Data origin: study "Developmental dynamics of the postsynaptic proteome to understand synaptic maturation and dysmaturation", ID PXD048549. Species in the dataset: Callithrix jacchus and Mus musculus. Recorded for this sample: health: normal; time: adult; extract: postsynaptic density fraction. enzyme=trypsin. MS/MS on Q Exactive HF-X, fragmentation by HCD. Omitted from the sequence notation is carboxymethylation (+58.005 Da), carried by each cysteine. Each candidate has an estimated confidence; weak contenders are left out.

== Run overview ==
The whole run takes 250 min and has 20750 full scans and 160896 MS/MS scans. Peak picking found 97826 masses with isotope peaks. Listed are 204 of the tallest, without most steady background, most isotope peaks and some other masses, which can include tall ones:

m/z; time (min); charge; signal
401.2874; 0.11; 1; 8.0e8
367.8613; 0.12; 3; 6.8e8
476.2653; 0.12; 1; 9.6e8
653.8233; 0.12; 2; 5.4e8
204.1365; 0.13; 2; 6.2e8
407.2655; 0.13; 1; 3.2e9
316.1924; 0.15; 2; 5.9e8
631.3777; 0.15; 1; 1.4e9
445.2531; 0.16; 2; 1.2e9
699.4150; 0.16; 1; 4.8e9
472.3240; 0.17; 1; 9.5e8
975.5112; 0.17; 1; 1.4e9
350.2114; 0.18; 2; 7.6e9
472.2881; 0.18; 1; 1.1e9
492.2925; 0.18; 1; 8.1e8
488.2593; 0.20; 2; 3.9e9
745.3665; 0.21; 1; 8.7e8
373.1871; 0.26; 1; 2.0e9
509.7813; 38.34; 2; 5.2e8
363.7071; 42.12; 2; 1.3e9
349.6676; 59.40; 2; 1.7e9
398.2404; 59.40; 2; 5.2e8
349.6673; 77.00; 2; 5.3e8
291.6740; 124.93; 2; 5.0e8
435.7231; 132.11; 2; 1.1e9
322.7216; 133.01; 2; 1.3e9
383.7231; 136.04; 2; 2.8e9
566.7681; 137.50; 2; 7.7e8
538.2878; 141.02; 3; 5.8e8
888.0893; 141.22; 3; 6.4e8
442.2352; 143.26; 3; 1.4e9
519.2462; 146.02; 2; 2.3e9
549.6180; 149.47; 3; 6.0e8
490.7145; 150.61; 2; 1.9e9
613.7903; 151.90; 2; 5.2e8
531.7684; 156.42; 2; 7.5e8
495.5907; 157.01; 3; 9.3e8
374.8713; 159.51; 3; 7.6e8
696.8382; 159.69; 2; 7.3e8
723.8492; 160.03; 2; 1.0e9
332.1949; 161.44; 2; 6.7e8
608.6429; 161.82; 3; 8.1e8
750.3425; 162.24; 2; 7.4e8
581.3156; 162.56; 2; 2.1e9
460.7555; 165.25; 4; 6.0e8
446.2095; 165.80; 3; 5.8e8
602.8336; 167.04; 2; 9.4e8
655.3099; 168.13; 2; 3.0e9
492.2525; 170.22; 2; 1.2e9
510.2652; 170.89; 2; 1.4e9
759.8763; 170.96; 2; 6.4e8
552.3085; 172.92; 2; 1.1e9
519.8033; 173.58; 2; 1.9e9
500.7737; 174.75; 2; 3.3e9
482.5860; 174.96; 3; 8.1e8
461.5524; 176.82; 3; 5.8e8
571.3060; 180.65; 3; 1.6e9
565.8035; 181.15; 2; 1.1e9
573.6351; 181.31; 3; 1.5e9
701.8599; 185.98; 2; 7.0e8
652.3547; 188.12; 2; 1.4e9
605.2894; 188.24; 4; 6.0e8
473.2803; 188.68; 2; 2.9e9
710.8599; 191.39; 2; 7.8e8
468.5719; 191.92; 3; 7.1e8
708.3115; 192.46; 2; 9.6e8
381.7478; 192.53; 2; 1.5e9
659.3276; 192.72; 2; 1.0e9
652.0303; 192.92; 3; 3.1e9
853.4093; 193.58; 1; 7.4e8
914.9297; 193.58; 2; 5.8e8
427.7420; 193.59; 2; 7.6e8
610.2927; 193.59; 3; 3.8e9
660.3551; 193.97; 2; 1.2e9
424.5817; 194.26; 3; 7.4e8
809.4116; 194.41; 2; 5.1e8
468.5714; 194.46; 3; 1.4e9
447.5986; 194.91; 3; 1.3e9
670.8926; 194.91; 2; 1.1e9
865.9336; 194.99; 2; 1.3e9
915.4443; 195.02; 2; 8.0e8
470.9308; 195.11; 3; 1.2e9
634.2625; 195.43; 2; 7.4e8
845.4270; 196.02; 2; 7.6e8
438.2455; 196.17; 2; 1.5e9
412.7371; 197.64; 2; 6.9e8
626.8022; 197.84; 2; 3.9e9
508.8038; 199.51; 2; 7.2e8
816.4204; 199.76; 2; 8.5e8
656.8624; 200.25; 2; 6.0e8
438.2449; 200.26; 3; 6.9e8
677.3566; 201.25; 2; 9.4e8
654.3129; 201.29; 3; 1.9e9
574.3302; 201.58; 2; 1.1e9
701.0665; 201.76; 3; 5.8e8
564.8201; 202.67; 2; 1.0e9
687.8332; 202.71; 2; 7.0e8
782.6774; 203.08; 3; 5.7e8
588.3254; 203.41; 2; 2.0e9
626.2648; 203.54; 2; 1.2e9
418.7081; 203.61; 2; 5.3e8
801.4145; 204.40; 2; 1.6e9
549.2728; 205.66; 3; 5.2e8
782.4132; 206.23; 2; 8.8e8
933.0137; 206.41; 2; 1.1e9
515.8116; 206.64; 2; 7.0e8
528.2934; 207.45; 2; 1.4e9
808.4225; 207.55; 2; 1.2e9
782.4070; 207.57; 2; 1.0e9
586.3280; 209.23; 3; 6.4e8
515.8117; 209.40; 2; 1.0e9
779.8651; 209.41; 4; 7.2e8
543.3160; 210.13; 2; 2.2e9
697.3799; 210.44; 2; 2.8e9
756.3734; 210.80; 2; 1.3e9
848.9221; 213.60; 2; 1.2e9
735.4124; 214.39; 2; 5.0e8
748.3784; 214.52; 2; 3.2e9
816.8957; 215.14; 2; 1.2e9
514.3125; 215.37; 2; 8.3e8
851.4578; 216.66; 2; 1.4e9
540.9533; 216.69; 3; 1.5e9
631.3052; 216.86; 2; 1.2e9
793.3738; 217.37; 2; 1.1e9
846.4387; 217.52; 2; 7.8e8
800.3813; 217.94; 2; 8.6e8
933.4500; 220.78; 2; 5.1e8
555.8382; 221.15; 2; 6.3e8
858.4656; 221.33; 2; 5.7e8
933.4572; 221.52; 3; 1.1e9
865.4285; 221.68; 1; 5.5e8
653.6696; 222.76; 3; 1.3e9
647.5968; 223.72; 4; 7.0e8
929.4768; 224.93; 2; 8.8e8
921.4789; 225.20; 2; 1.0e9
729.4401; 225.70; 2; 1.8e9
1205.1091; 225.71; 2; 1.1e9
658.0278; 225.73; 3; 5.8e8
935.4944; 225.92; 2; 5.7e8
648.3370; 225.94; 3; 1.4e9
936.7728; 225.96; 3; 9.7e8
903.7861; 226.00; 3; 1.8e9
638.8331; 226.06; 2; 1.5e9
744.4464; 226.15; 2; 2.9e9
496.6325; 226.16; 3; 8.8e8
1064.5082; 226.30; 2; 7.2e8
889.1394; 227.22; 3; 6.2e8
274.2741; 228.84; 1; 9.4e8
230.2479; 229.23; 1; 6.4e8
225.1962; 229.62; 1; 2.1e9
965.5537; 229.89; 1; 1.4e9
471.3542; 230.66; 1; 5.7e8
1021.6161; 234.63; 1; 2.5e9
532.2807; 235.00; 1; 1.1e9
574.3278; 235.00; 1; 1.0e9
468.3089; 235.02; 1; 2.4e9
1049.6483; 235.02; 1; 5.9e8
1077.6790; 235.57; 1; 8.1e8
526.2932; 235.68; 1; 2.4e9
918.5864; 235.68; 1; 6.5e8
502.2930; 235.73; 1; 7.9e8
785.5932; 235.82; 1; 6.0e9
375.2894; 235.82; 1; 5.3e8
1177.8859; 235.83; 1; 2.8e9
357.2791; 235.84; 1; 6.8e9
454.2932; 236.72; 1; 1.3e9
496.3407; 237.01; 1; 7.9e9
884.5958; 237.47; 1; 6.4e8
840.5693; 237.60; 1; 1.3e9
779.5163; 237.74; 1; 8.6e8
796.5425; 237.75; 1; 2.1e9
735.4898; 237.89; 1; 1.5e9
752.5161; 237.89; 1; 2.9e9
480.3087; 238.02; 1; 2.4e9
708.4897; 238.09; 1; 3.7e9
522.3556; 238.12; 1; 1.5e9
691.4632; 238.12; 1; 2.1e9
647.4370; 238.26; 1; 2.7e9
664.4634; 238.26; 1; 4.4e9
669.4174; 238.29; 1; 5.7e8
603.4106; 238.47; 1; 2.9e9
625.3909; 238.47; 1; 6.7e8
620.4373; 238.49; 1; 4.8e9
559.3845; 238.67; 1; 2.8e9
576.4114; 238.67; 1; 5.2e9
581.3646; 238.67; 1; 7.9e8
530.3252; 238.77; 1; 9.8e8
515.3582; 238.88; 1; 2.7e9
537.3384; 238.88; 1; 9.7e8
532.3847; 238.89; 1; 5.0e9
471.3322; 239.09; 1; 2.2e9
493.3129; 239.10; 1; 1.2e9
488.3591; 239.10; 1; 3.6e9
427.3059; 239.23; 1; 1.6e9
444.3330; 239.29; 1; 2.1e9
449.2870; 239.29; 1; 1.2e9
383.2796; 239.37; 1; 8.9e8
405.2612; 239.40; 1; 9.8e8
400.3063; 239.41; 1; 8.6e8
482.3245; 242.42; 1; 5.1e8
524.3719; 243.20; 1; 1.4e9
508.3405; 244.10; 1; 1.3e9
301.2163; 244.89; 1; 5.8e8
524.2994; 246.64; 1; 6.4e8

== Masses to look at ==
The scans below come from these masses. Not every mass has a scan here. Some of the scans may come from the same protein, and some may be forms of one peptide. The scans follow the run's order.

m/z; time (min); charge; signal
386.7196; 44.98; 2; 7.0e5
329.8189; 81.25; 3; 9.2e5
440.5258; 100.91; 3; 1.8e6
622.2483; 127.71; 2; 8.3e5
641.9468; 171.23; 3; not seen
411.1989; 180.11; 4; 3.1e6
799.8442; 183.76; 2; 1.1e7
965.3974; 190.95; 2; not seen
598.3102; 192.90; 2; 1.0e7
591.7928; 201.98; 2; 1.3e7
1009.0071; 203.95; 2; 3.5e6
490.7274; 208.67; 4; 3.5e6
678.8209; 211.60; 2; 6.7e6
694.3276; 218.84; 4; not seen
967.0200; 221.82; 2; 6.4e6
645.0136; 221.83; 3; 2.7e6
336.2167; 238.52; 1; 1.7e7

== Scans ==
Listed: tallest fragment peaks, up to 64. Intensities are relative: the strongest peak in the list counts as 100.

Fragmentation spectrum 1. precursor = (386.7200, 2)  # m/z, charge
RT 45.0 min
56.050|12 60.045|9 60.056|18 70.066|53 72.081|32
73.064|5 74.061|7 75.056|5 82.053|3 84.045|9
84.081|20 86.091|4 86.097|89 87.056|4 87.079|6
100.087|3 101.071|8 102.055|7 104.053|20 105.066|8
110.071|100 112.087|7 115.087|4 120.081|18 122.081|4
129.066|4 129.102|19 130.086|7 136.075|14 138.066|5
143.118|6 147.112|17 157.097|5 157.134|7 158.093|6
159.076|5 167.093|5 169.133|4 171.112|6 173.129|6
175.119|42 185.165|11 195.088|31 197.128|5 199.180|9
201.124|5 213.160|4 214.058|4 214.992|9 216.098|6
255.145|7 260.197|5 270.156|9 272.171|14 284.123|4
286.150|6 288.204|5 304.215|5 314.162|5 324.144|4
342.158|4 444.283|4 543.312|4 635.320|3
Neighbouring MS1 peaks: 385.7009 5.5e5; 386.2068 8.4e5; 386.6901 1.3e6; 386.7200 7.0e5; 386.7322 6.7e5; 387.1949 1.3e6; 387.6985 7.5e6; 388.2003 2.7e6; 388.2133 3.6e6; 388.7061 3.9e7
Top hit: unidentified

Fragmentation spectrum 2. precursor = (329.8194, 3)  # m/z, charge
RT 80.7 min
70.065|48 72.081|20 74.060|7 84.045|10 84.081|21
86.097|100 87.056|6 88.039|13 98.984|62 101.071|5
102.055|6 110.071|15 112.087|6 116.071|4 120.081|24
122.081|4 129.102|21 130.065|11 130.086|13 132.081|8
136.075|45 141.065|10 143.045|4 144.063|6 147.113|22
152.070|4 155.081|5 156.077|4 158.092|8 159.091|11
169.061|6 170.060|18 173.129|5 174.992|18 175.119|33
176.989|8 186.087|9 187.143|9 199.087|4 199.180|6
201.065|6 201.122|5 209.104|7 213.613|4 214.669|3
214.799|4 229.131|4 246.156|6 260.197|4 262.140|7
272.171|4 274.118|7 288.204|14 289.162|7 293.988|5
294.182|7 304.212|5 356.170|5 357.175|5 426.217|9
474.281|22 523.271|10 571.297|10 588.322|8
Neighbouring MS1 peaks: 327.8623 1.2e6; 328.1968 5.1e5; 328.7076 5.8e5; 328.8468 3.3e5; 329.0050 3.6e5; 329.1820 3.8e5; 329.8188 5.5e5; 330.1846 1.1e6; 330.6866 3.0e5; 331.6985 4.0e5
Top hit: DWYPHNR (high)
Source protein: Heat shock protein beta-1 (HSPB1, F7I2I3)
Fragment matches: 175.119 (y1+), 289.162 (y2+), 426.217 (y3+), 213.613 (y3++), 523.271 (y4+), 262.140 (y4++), 158.092 (y1-NH3+), 88.039 (a1+), 274.118 (a2+), 70.065 (immonium P), 87.056 (immonium N), 110.071 (immonium H), 112.087 (immonium R-NH3), 136.075 (immonium Y), 159.091 (immonium W)

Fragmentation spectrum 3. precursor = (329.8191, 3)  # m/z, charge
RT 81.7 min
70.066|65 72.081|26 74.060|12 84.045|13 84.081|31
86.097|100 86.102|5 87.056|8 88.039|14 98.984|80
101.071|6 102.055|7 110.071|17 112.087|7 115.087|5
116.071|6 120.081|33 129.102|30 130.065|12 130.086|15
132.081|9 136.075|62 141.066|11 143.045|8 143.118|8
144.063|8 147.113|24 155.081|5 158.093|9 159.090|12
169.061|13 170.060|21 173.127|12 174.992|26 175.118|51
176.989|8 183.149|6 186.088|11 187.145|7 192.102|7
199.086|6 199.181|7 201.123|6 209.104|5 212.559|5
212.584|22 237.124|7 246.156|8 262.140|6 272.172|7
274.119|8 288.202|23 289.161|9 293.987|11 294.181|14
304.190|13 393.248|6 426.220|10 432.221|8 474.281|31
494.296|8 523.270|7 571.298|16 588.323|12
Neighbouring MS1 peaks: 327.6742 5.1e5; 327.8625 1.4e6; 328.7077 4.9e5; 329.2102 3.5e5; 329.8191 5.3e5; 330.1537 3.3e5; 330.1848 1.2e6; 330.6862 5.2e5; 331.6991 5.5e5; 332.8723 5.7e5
The same precursor as scan 2. The peaks in common include scan 2's y1+, y2+, y3+, y4+ and y4++.
Top hit: DWYPHNR (high)
Source protein: Heat shock protein beta-1 (HSPB1, F7I2I3)
Fragment matches: 175.118 (y1+), 289.161 (y2+), 426.220 (y3+), 523.270 (y4+), 262.140 (y4++), 158.093 (y1-NH3+), 88.039 (a1+), 274.119 (a2+), 70.066 (immonium P), 87.056 (immonium N), 110.071 (immonium H), 112.087 (immonium R-NH3), 136.075 (immonium Y), 159.090 (immonium W)

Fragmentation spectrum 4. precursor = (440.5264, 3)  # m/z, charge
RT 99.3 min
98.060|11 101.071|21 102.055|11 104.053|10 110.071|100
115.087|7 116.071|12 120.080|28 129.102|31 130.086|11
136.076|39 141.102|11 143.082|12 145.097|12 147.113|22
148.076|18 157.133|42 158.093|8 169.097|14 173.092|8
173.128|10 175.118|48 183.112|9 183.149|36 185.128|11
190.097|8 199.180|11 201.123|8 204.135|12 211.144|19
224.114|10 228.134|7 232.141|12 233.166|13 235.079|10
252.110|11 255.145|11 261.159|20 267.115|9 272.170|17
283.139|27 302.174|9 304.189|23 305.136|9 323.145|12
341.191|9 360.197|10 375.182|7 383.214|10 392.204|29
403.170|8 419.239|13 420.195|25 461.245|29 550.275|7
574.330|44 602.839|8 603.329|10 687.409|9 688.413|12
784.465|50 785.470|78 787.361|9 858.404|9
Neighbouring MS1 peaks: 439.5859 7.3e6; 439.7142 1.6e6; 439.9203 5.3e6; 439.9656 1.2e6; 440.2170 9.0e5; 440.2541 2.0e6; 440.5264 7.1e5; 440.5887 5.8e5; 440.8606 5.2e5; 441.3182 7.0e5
Top hit: GACHGQTGMFPR (high)
Source protein: Growth factor receptor-bound protein 2 (Grb2, Q60631, Mus musculus)
Fragment matches: 175.118 (y1+), 272.170 (y2+), 419.239 (y3+), 550.275 (y4+), 158.093 (y1-NH3+), 255.145 (y2-NH3+), 101.071 (a2+), 323.145 (int. HGQ), 104.053 (immonium M), 110.071 (immonium H), 120.080 (immonium F)
Probable second peptide in the scan: LPANHPLLTGQR (3+), giving 211.144 (b2+), 360.197 (y3+), 461.245 (y4+), 574.330 (y5+), 784.465 (y7+)

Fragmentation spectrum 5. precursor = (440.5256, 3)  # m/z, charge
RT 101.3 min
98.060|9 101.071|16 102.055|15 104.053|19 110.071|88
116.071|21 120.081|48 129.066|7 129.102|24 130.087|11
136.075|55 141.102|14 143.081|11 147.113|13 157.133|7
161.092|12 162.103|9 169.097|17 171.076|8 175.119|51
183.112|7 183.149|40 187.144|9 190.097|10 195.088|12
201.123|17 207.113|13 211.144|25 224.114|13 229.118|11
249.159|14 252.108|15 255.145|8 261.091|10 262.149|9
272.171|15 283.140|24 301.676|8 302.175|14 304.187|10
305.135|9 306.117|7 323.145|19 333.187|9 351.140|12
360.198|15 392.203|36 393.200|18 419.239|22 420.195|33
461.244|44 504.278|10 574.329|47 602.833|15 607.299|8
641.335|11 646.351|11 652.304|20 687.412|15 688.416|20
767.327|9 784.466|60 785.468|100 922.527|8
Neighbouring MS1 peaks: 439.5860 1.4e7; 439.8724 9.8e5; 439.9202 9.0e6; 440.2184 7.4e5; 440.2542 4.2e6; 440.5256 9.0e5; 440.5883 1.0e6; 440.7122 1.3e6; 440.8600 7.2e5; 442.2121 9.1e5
The same precursor as scan 4, but 2 min later. The peaks in common include scan 4's y1+, y2+ and y3+.
Top hit: GACHGQTGMFPR (high)
Source protein: Growth factor receptor-bound protein 2 (Grb2, Q60631, Mus musculus)
Fragment matches: 175.119 (y1+), 272.171 (y2+), 419.239 (y3+), 607.299 (y5+), 129.066 (b2+), 255.145 (y2-NH3+), 101.071 (a2+), 323.145 (int. HGQ), 104.053 (immonium M), 110.071 (immonium H), 120.081 (immonium F)
Probable second peptide in the scan: LPANHPLLTGQR (3+), giving 211.144 (b2+), 360.198 (y3+), 461.244 (y4+), 574.329 (y5+), 687.412 (y6+), 784.466 (y7+)

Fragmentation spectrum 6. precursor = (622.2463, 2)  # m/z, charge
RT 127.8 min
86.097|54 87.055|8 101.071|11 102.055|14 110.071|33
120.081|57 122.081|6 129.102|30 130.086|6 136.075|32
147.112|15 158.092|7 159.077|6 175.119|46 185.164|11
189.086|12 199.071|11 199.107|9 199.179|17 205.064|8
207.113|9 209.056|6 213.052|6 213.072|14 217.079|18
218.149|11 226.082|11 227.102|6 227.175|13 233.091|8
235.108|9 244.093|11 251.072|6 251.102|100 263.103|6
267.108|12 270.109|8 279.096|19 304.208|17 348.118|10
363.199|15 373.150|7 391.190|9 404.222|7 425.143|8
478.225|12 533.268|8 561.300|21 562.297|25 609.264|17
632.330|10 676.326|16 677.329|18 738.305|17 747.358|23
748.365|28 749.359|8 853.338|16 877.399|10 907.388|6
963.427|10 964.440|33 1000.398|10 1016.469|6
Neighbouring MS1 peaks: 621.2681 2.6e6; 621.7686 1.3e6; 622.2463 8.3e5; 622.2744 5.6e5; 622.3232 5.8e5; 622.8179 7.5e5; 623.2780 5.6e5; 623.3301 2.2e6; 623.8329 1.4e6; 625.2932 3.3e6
Top hit: ENFDEMDTSR (very high)
Source protein: Tubulin gamma chain (TUBG1, U3DLB8)
Fragment matches: 175.119 (y1+), 363.199 (y3+), 478.225 (y4+), 609.264 (y5+), 738.305 (y6+), 853.338 (y7+), 1000.398 (y8+), 244.093 (b2+), 158.092 (y1-NH3+), 226.082 (b2-H2O+), 373.150 (b3-H2O+), 102.055 (a1+), 87.055 (immonium N), 120.081 (immonium F)
Probable second peptide in the scan: DYSEADGLSER (2+), giving 279.096 (b2+), 391.190 (y3+), 561.300 (y5+), 676.326 (y6+), 747.358 (y7+)

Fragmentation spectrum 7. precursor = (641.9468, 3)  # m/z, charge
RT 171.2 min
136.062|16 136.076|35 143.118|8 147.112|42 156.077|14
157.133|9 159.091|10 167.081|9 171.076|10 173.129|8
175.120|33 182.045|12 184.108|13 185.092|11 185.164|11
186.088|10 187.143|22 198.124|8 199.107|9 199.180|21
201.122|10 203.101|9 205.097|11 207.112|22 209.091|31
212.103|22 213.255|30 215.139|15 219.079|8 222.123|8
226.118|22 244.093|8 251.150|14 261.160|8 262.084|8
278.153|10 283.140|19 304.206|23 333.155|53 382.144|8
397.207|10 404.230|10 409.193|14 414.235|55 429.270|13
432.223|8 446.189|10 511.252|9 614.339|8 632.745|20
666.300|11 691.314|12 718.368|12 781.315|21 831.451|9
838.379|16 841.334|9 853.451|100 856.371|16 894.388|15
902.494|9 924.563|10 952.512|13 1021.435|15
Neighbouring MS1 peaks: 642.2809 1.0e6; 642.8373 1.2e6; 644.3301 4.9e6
Top hit: NKEDQYDHLDAADMMK (high)
Source protein: Heat shock 70 kDa protein 4 (HSPA4, F7HTM4)
Fragment matches: 147.112 (y1+), 278.153 (y2+), 409.193 (y3+), 205.097 (y3++), 666.300 (y6+), 781.315 (y7+), 841.334 (y14++), 226.118 (b2-NH3+), 136.076 (immonium Y)

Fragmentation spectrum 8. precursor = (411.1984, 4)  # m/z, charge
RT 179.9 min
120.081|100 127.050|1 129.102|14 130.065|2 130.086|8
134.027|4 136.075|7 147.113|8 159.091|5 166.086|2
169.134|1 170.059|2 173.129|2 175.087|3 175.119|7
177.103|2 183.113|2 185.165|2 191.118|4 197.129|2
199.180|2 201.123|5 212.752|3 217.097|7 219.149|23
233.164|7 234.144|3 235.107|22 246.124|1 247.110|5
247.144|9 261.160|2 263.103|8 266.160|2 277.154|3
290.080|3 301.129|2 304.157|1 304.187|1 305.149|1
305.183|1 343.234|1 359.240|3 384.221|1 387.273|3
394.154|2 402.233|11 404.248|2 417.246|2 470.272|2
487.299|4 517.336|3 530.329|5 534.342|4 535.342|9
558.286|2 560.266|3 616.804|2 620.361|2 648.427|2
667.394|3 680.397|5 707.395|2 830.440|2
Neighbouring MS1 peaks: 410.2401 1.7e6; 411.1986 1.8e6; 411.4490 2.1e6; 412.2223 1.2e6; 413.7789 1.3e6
Top hit: FDFLCQYHKPASK (very high)
Source protein: Obg-like ATPase 1 (Ola1, Q9CZ30, Mus musculus)
Fragment matches: 147.113 (y1+), 234.144 (y2+), 305.183 (y3+), 402.233 (y4+), 530.329 (y5+), 667.394 (y6+), 560.266 (y9++), 616.804 (y10++), 263.103 (b2+), 129.102 (y1-H2O+), 130.086 (y1-NH3+), 384.221 (y4-H2O+), 235.107 (a2+), 233.164 (int. FL-CO), 261.160 (int. FL), 266.160 (int. HK), 290.080 (int. CQ), 301.129 (int. YH), 120.081 (immonium F), 136.075 (immonium Y)

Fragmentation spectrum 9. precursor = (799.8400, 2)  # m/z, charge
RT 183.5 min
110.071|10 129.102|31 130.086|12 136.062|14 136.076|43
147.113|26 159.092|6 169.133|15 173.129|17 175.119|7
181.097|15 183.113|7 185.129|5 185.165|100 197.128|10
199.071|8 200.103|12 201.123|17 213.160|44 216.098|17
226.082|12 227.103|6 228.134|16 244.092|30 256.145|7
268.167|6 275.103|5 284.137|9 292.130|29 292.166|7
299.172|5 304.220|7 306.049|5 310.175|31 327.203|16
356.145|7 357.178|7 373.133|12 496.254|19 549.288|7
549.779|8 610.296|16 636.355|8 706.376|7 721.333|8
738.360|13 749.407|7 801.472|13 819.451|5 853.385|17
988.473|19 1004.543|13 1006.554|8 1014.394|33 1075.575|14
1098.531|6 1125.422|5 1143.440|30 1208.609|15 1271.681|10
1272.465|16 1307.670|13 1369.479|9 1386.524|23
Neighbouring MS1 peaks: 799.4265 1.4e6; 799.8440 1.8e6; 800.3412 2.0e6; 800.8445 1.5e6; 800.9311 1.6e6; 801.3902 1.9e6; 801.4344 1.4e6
Top hit: VLNEECDQNWYK (very high)
Source protein: Growth factor receptor-bound protein 2 (Grb2, Q60631, Mus musculus)
Fragment matches: 147.113 (y1+), 310.175 (y2+), 496.254 (y3+), 610.296 (y4+), 738.360 (y5+), 853.385 (y6+), 1014.394 (y7+), 1143.440 (y8+), 1272.465 (y9+), 1386.524 (y10+), 213.160 (b2+), 327.203 (b3+), 129.102 (y1-H2O+), 130.086 (y1-NH3+), 292.166 (y2-H2O+), 721.333 (y5-NH3+), 1125.422 (y8-H2O+), 185.165 (a2+), 216.098 (int. NE-CO), 226.082 (int. NE-H2O), 228.134 (int. LN), 244.092 (int. NE), 357.178 (int. LNE), 373.133 (int. NEE), 136.076 (immonium Y), 159.092 (immonium W)

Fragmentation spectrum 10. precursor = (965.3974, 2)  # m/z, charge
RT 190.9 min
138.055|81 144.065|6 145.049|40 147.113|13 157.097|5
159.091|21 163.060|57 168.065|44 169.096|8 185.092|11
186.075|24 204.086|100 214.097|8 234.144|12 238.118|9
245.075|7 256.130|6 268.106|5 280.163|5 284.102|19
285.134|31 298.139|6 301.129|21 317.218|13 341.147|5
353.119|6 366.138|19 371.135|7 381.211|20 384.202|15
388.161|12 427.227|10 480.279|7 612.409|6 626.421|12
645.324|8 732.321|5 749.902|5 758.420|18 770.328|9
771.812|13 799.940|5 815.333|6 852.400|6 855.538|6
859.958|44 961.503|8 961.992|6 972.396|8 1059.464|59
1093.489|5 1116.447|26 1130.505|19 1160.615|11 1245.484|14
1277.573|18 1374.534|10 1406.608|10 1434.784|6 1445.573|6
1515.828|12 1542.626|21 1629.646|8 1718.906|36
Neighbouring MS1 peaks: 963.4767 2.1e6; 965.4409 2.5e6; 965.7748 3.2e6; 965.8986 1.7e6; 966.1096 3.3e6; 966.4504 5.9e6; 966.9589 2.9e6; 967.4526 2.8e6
Top hit: WNSPAEEGSSDCEVFSK (very high)
Source protein: Heat shock 70 kDa protein 4 (HSPA4, F7HTM4)
Fragment matches: 147.113 (y1+), 234.144 (y2+), 381.211 (y3+), 480.279 (y4+), 770.328 (y6+), 972.396 (y8+), 1116.447 (y10+), 1245.484 (y11+), 1374.534 (y12+), 1445.573 (y13+), 1542.626 (y14+), 771.812 (y14++), 1629.646 (y15+), 815.333 (y15++), 301.129 (b2+), 388.161 (b3+), 284.102 (b2-NH3+), 371.135 (b3-NH3+), 238.118 (int. SPA-H2O), 256.130 (int. SPA), 298.139 (int. PAE), 159.091 (immonium W)

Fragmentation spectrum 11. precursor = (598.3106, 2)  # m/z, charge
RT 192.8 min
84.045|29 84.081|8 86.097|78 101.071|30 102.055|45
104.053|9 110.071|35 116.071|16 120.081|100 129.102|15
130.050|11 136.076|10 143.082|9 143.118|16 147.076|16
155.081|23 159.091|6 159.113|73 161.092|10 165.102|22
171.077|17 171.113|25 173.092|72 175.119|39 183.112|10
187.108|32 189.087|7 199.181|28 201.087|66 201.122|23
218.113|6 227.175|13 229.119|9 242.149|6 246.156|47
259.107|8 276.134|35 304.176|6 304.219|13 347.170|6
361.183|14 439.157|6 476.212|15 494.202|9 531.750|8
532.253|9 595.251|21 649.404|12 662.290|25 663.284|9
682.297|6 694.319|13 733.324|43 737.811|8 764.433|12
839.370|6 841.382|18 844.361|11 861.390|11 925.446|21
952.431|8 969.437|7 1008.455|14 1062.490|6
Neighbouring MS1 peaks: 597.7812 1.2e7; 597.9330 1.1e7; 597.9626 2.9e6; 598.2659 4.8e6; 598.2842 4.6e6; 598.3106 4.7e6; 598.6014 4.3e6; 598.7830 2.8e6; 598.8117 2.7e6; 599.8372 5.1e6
Top hit: LLQFVTGTCR (very high)
Source protein: E3 ubiquitin-protein ligase (ITCH, U3DBV7) (or a close relative)
Fragment matches: 175.119 (y1+), 494.202 (y4+), 595.251 (y5+), 694.319 (y6+), 841.382 (y7+), 969.437 (y8+), 227.175 (b2+), 199.181 (a2+), 84.045 (immonium Q-NH3), 86.097 (immonium L/I), 101.071 (immonium Q), 120.081 (immonium F)

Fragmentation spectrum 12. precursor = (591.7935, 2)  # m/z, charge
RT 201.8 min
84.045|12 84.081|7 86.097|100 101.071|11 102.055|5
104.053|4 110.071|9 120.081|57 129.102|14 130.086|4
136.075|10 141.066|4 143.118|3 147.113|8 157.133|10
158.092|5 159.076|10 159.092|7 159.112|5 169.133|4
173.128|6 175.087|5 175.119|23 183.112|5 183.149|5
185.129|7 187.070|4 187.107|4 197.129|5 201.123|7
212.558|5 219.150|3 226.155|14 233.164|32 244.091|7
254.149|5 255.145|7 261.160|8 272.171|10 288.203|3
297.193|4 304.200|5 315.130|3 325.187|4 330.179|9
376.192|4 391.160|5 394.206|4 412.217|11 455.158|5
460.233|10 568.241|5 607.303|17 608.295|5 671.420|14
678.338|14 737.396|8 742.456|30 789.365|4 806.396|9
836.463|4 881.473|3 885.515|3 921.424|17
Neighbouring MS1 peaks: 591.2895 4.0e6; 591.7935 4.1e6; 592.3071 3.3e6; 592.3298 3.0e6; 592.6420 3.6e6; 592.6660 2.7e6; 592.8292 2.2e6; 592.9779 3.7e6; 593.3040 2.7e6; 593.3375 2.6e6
Top hit: LFDQAFGMPR at M+1 (very high)
Source protein: Heat shock protein beta-1 (HSPB1, F7I2I3)
Fragment matches: 175.119 (y1+), 272.171 (y2+), 460.233 (y4+), 607.303 (y5+), 678.338 (y6+), 806.396 (y7+), 921.424 (y8+), 261.160 (b2+), 158.092 (y1-NH3+), 255.145 (y2-NH3+), 789.365 (y7-NH3+), 233.164 (a2+), 244.091 (int. DQ), 315.130 (int. DQA), 391.160 (int. FDQ), 84.045 (immonium Q-NH3), 86.097 (immonium L/I), 101.071 (immonium Q), 104.053 (immonium M), 120.081 (immonium F)

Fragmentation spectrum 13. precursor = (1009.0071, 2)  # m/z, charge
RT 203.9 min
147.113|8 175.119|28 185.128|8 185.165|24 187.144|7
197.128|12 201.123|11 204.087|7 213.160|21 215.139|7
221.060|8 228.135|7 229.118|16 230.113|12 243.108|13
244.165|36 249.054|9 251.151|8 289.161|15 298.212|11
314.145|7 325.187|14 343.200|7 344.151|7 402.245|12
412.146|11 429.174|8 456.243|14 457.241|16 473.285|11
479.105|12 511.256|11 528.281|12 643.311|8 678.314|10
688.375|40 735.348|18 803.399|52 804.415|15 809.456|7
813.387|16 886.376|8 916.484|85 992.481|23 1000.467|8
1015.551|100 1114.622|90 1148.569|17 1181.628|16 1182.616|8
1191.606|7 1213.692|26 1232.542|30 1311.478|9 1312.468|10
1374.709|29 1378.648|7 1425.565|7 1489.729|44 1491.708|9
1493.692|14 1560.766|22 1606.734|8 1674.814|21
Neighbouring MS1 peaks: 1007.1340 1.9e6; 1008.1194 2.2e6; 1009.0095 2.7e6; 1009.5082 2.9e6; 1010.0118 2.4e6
Top hit: LTQNADCVVVLDNTALNR (very high)
Source protein: Tubulin gamma chain (TUBG1, U3DLB8)
Fragment matches: 175.119 (y1+), 289.161 (y2+), 402.245 (y3+), 473.285 (y4+), 688.375 (y6+), 803.399 (y7+), 916.484 (y8+), 1015.551 (y9+), 1114.622 (y10+), 1213.692 (y11+), 1374.709 (y12+), 1489.729 (y13+), 1560.766 (y14+), 1674.814 (y15+), 215.139 (b2+), 343.200 (b3+), 457.241 (b4+), 528.281 (b5+), 643.311 (b6+), 197.128 (b2-H2O+), 325.187 (b3-H2O+), 511.256 (b5-NH3+), 187.144 (a2+), 185.128 (int. AL), 185.165 (int. VL-CO), 201.123 (int. LD-CO), 213.160 (int. VL), 228.135 (int. LN), 229.118 (int. LD), 230.113 (int. TQ), 243.108 (int. QN), 298.212 (int. VVV), 314.145 (int. QNA), 429.174 (int. QNAD)

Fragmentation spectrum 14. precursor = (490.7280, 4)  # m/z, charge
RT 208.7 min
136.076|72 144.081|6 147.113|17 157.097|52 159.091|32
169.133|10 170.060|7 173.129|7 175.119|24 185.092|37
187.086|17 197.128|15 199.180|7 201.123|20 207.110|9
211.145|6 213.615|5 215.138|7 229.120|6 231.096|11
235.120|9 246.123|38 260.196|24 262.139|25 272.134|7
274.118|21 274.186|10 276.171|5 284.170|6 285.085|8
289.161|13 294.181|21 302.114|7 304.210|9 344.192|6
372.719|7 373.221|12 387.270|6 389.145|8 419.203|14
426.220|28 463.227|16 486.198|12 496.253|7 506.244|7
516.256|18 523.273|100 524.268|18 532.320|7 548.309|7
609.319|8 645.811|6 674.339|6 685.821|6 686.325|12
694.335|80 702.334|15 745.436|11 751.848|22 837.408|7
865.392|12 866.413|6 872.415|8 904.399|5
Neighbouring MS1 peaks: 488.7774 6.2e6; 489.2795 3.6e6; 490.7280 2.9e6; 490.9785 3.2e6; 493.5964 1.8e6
Against scan 2, the neutral mass is about 972.45 Da heavier. Shared peaks include scan 2's y1+, y2+, y3+, y3++, y4+ and y4++.
Top hit: SPSWDPFRDWYPHNR (very high)
Source protein: Heat shock protein beta-1 (HSPB1, F7I2I3)
Fragment matches: 175.119 (y1+), 289.161 (y2+), 426.220 (y3+), 213.615 (y3++), 523.273 (y4+), 262.139 (y4++), 872.415 (y6+), 645.811 (y9++), 694.335 (y10++), 463.227 (y10+++), 751.848 (y11++), 185.092 (b2+), 272.134 (y2-NH3+), 506.244 (y4-NH3+), 685.821 (y10-NH3++), 157.097 (a2+), 235.120 (int. PH), 246.123 (int. SW-CO), 274.118 (int. SW), 302.114 (int. WD), 389.145 (int. SWD), 419.203 (int. FRD), 486.198 (int. PSWD), 516.256 (int. DPFR), 702.334 (int. PFRDW), 865.392 (int. PFRDWY), 136.076 (immonium Y), 159.091 (immonium W)

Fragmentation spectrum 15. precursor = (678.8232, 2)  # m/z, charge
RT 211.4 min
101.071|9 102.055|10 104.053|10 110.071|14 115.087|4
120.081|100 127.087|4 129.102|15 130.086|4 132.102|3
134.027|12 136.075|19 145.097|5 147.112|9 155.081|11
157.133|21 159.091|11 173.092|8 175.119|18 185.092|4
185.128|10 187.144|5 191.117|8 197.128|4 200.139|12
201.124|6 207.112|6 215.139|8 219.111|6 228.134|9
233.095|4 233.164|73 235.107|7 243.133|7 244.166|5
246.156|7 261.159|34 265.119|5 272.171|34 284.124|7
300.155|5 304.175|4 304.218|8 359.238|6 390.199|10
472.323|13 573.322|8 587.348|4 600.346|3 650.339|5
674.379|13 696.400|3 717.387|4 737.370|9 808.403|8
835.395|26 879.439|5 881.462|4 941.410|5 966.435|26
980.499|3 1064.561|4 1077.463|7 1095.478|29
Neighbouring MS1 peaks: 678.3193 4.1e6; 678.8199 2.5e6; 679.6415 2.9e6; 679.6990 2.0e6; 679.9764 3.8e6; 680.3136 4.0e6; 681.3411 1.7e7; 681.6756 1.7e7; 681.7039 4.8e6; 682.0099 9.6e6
Top hit: FLEMCSDLLAR at M+1 (very high)
Source protein: Heat shock 70 kDa protein 4 (HSPA4, F7HTM4)
Fragment matches: 175.119 (y1+), 246.156 (y2+), 359.238 (y3+), 472.323 (y4+), 587.348 (y5+), 674.379 (y6+), 835.395 (y7+), 966.435 (y8+), 1095.478 (y9+), 261.159 (b2+), 390.199 (b3+), 1077.463 (y9-H2O+), 233.164 (a2+), 157.133 (int. LA-CO), 185.128 (int. LA), 215.139 (int. LE-CO), 243.133 (int. LE), 102.055 (immonium E), 104.053 (immonium M), 120.081 (immonium F)

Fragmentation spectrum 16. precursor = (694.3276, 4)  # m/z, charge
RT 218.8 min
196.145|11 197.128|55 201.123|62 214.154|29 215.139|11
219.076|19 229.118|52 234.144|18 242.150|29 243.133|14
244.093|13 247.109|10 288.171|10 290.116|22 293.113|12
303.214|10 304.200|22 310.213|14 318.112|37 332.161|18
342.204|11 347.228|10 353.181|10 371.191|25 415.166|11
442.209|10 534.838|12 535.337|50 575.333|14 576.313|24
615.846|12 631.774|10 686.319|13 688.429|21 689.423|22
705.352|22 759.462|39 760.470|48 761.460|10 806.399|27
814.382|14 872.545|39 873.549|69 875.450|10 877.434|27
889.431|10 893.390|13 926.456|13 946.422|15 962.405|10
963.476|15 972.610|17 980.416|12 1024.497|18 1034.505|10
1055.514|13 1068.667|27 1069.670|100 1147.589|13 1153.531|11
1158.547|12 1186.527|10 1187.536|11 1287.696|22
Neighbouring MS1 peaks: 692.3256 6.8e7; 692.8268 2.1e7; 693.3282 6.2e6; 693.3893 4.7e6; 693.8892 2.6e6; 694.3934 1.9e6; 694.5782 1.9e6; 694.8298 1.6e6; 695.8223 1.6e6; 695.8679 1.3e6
Top hit: QLCAEHGISPEGIVEEFATEGTDRK (high)
Source protein: Tubulin gamma chain (TUBG1, U3DLB8) (or a close relative)
Fragment matches: 303.214 (y2+), 576.313 (y5+), 705.352 (y6+), 353.181 (y6++), 806.399 (y7+), 877.434 (y8+), 1024.497 (y9+), 1153.531 (y10+), 889.431 (y16++), 242.150 (b2+), 893.390 (b8-NH3+), 980.416 (b9-NH3+), 631.774 (b12-H2O++), 214.154 (a2+)

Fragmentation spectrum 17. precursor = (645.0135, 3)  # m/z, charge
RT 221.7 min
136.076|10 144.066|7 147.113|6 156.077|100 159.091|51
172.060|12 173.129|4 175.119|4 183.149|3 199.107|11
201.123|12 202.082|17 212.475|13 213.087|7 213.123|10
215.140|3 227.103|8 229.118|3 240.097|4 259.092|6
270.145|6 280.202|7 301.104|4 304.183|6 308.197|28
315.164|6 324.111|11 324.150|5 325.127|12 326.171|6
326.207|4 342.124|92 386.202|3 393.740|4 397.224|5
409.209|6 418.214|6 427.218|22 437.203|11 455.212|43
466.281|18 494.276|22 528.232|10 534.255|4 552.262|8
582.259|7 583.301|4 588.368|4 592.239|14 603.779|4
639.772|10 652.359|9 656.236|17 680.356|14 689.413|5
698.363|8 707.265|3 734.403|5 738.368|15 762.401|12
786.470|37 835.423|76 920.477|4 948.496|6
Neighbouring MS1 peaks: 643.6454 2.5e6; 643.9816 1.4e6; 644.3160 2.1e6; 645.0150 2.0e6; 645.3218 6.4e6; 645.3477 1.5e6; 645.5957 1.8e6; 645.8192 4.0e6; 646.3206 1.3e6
Top hit: SNLAYDIEQLPTGLTGIK (high)
Source protein: Heat shock 70 kDa protein 4 (HSPA4, F7HTM4)
Fragment matches: 147.113 (y1+), 588.368 (y6+), 689.413 (y7+), 786.470 (y8+), 393.740 (y8++), 202.082 (b2+), 315.164 (b3+), 386.202 (b4+), 201.123 (y4-NH3++), 136.076 (immonium Y)

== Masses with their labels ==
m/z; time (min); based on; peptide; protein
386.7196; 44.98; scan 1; unknown; -
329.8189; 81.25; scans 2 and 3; DWYPHNR; HSPB1
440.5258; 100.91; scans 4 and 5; GACHGQTGMFPR; Grb2
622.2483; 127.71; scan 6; ENFDEMDTSR; TUBG1
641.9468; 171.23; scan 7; NKEDQYDHLDAADMMK; HSPA4
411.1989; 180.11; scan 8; FDFLCQYHKPASK; Ola1
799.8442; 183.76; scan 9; VLNEECDQNWYK; Grb2
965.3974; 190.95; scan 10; WNSPAEEGSSDCEVFSK; HSPA4
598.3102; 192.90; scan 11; LLQFVTGTCR; ITCH (or a close relative)
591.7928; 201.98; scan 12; LFDQAFGMPR at M+1; HSPB1
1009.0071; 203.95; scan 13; LTQNADCVVVLDNTALNR; TUBG1
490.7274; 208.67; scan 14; SPSWDPFRDWYPHNR; HSPB1
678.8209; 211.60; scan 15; FLEMCSDLLAR at M+1; HSPA4
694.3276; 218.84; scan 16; QLCAEHGISPEGIVEEFATEGTDRK; TUBG1 (or a close relative)
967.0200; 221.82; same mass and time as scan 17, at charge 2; SNLAYDIEQLPTGLTGIK; HSPA4
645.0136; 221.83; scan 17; SNLAYDIEQLPTGLTGIK; HSPA4
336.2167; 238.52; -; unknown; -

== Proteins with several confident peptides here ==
- Scans 2, 3, 12 and 14: 3 peptides of Heat shock protein beta-1 (HSPB1, F7I2I3). These scans cover residues 13-37 of its 205 residues.
- Scans 4, 5 and 9: 2 peptides of Growth factor receptor-bound protein 2 (Grb2, Q60631, Mus musculus). These scans cover residues 27-38 and 196-207 of its 217 residues.
- Scans 6, 13 and 16: 3 peptides of Tubulin gamma chain (TUBG1, U3DLB8). These scans cover residues 24-48, 195-212 and 416-425 of its 451 residues. 1 of the peptides could also come from a close relative.
- Scans 7, 10, 15 and 17: 4 peptides of Heat shock 70 kDa protein 4 (HSPA4, F7HTM4). These scans cover residues 85-102, 306-316, 406-422 and 718-733 of its 840 residues.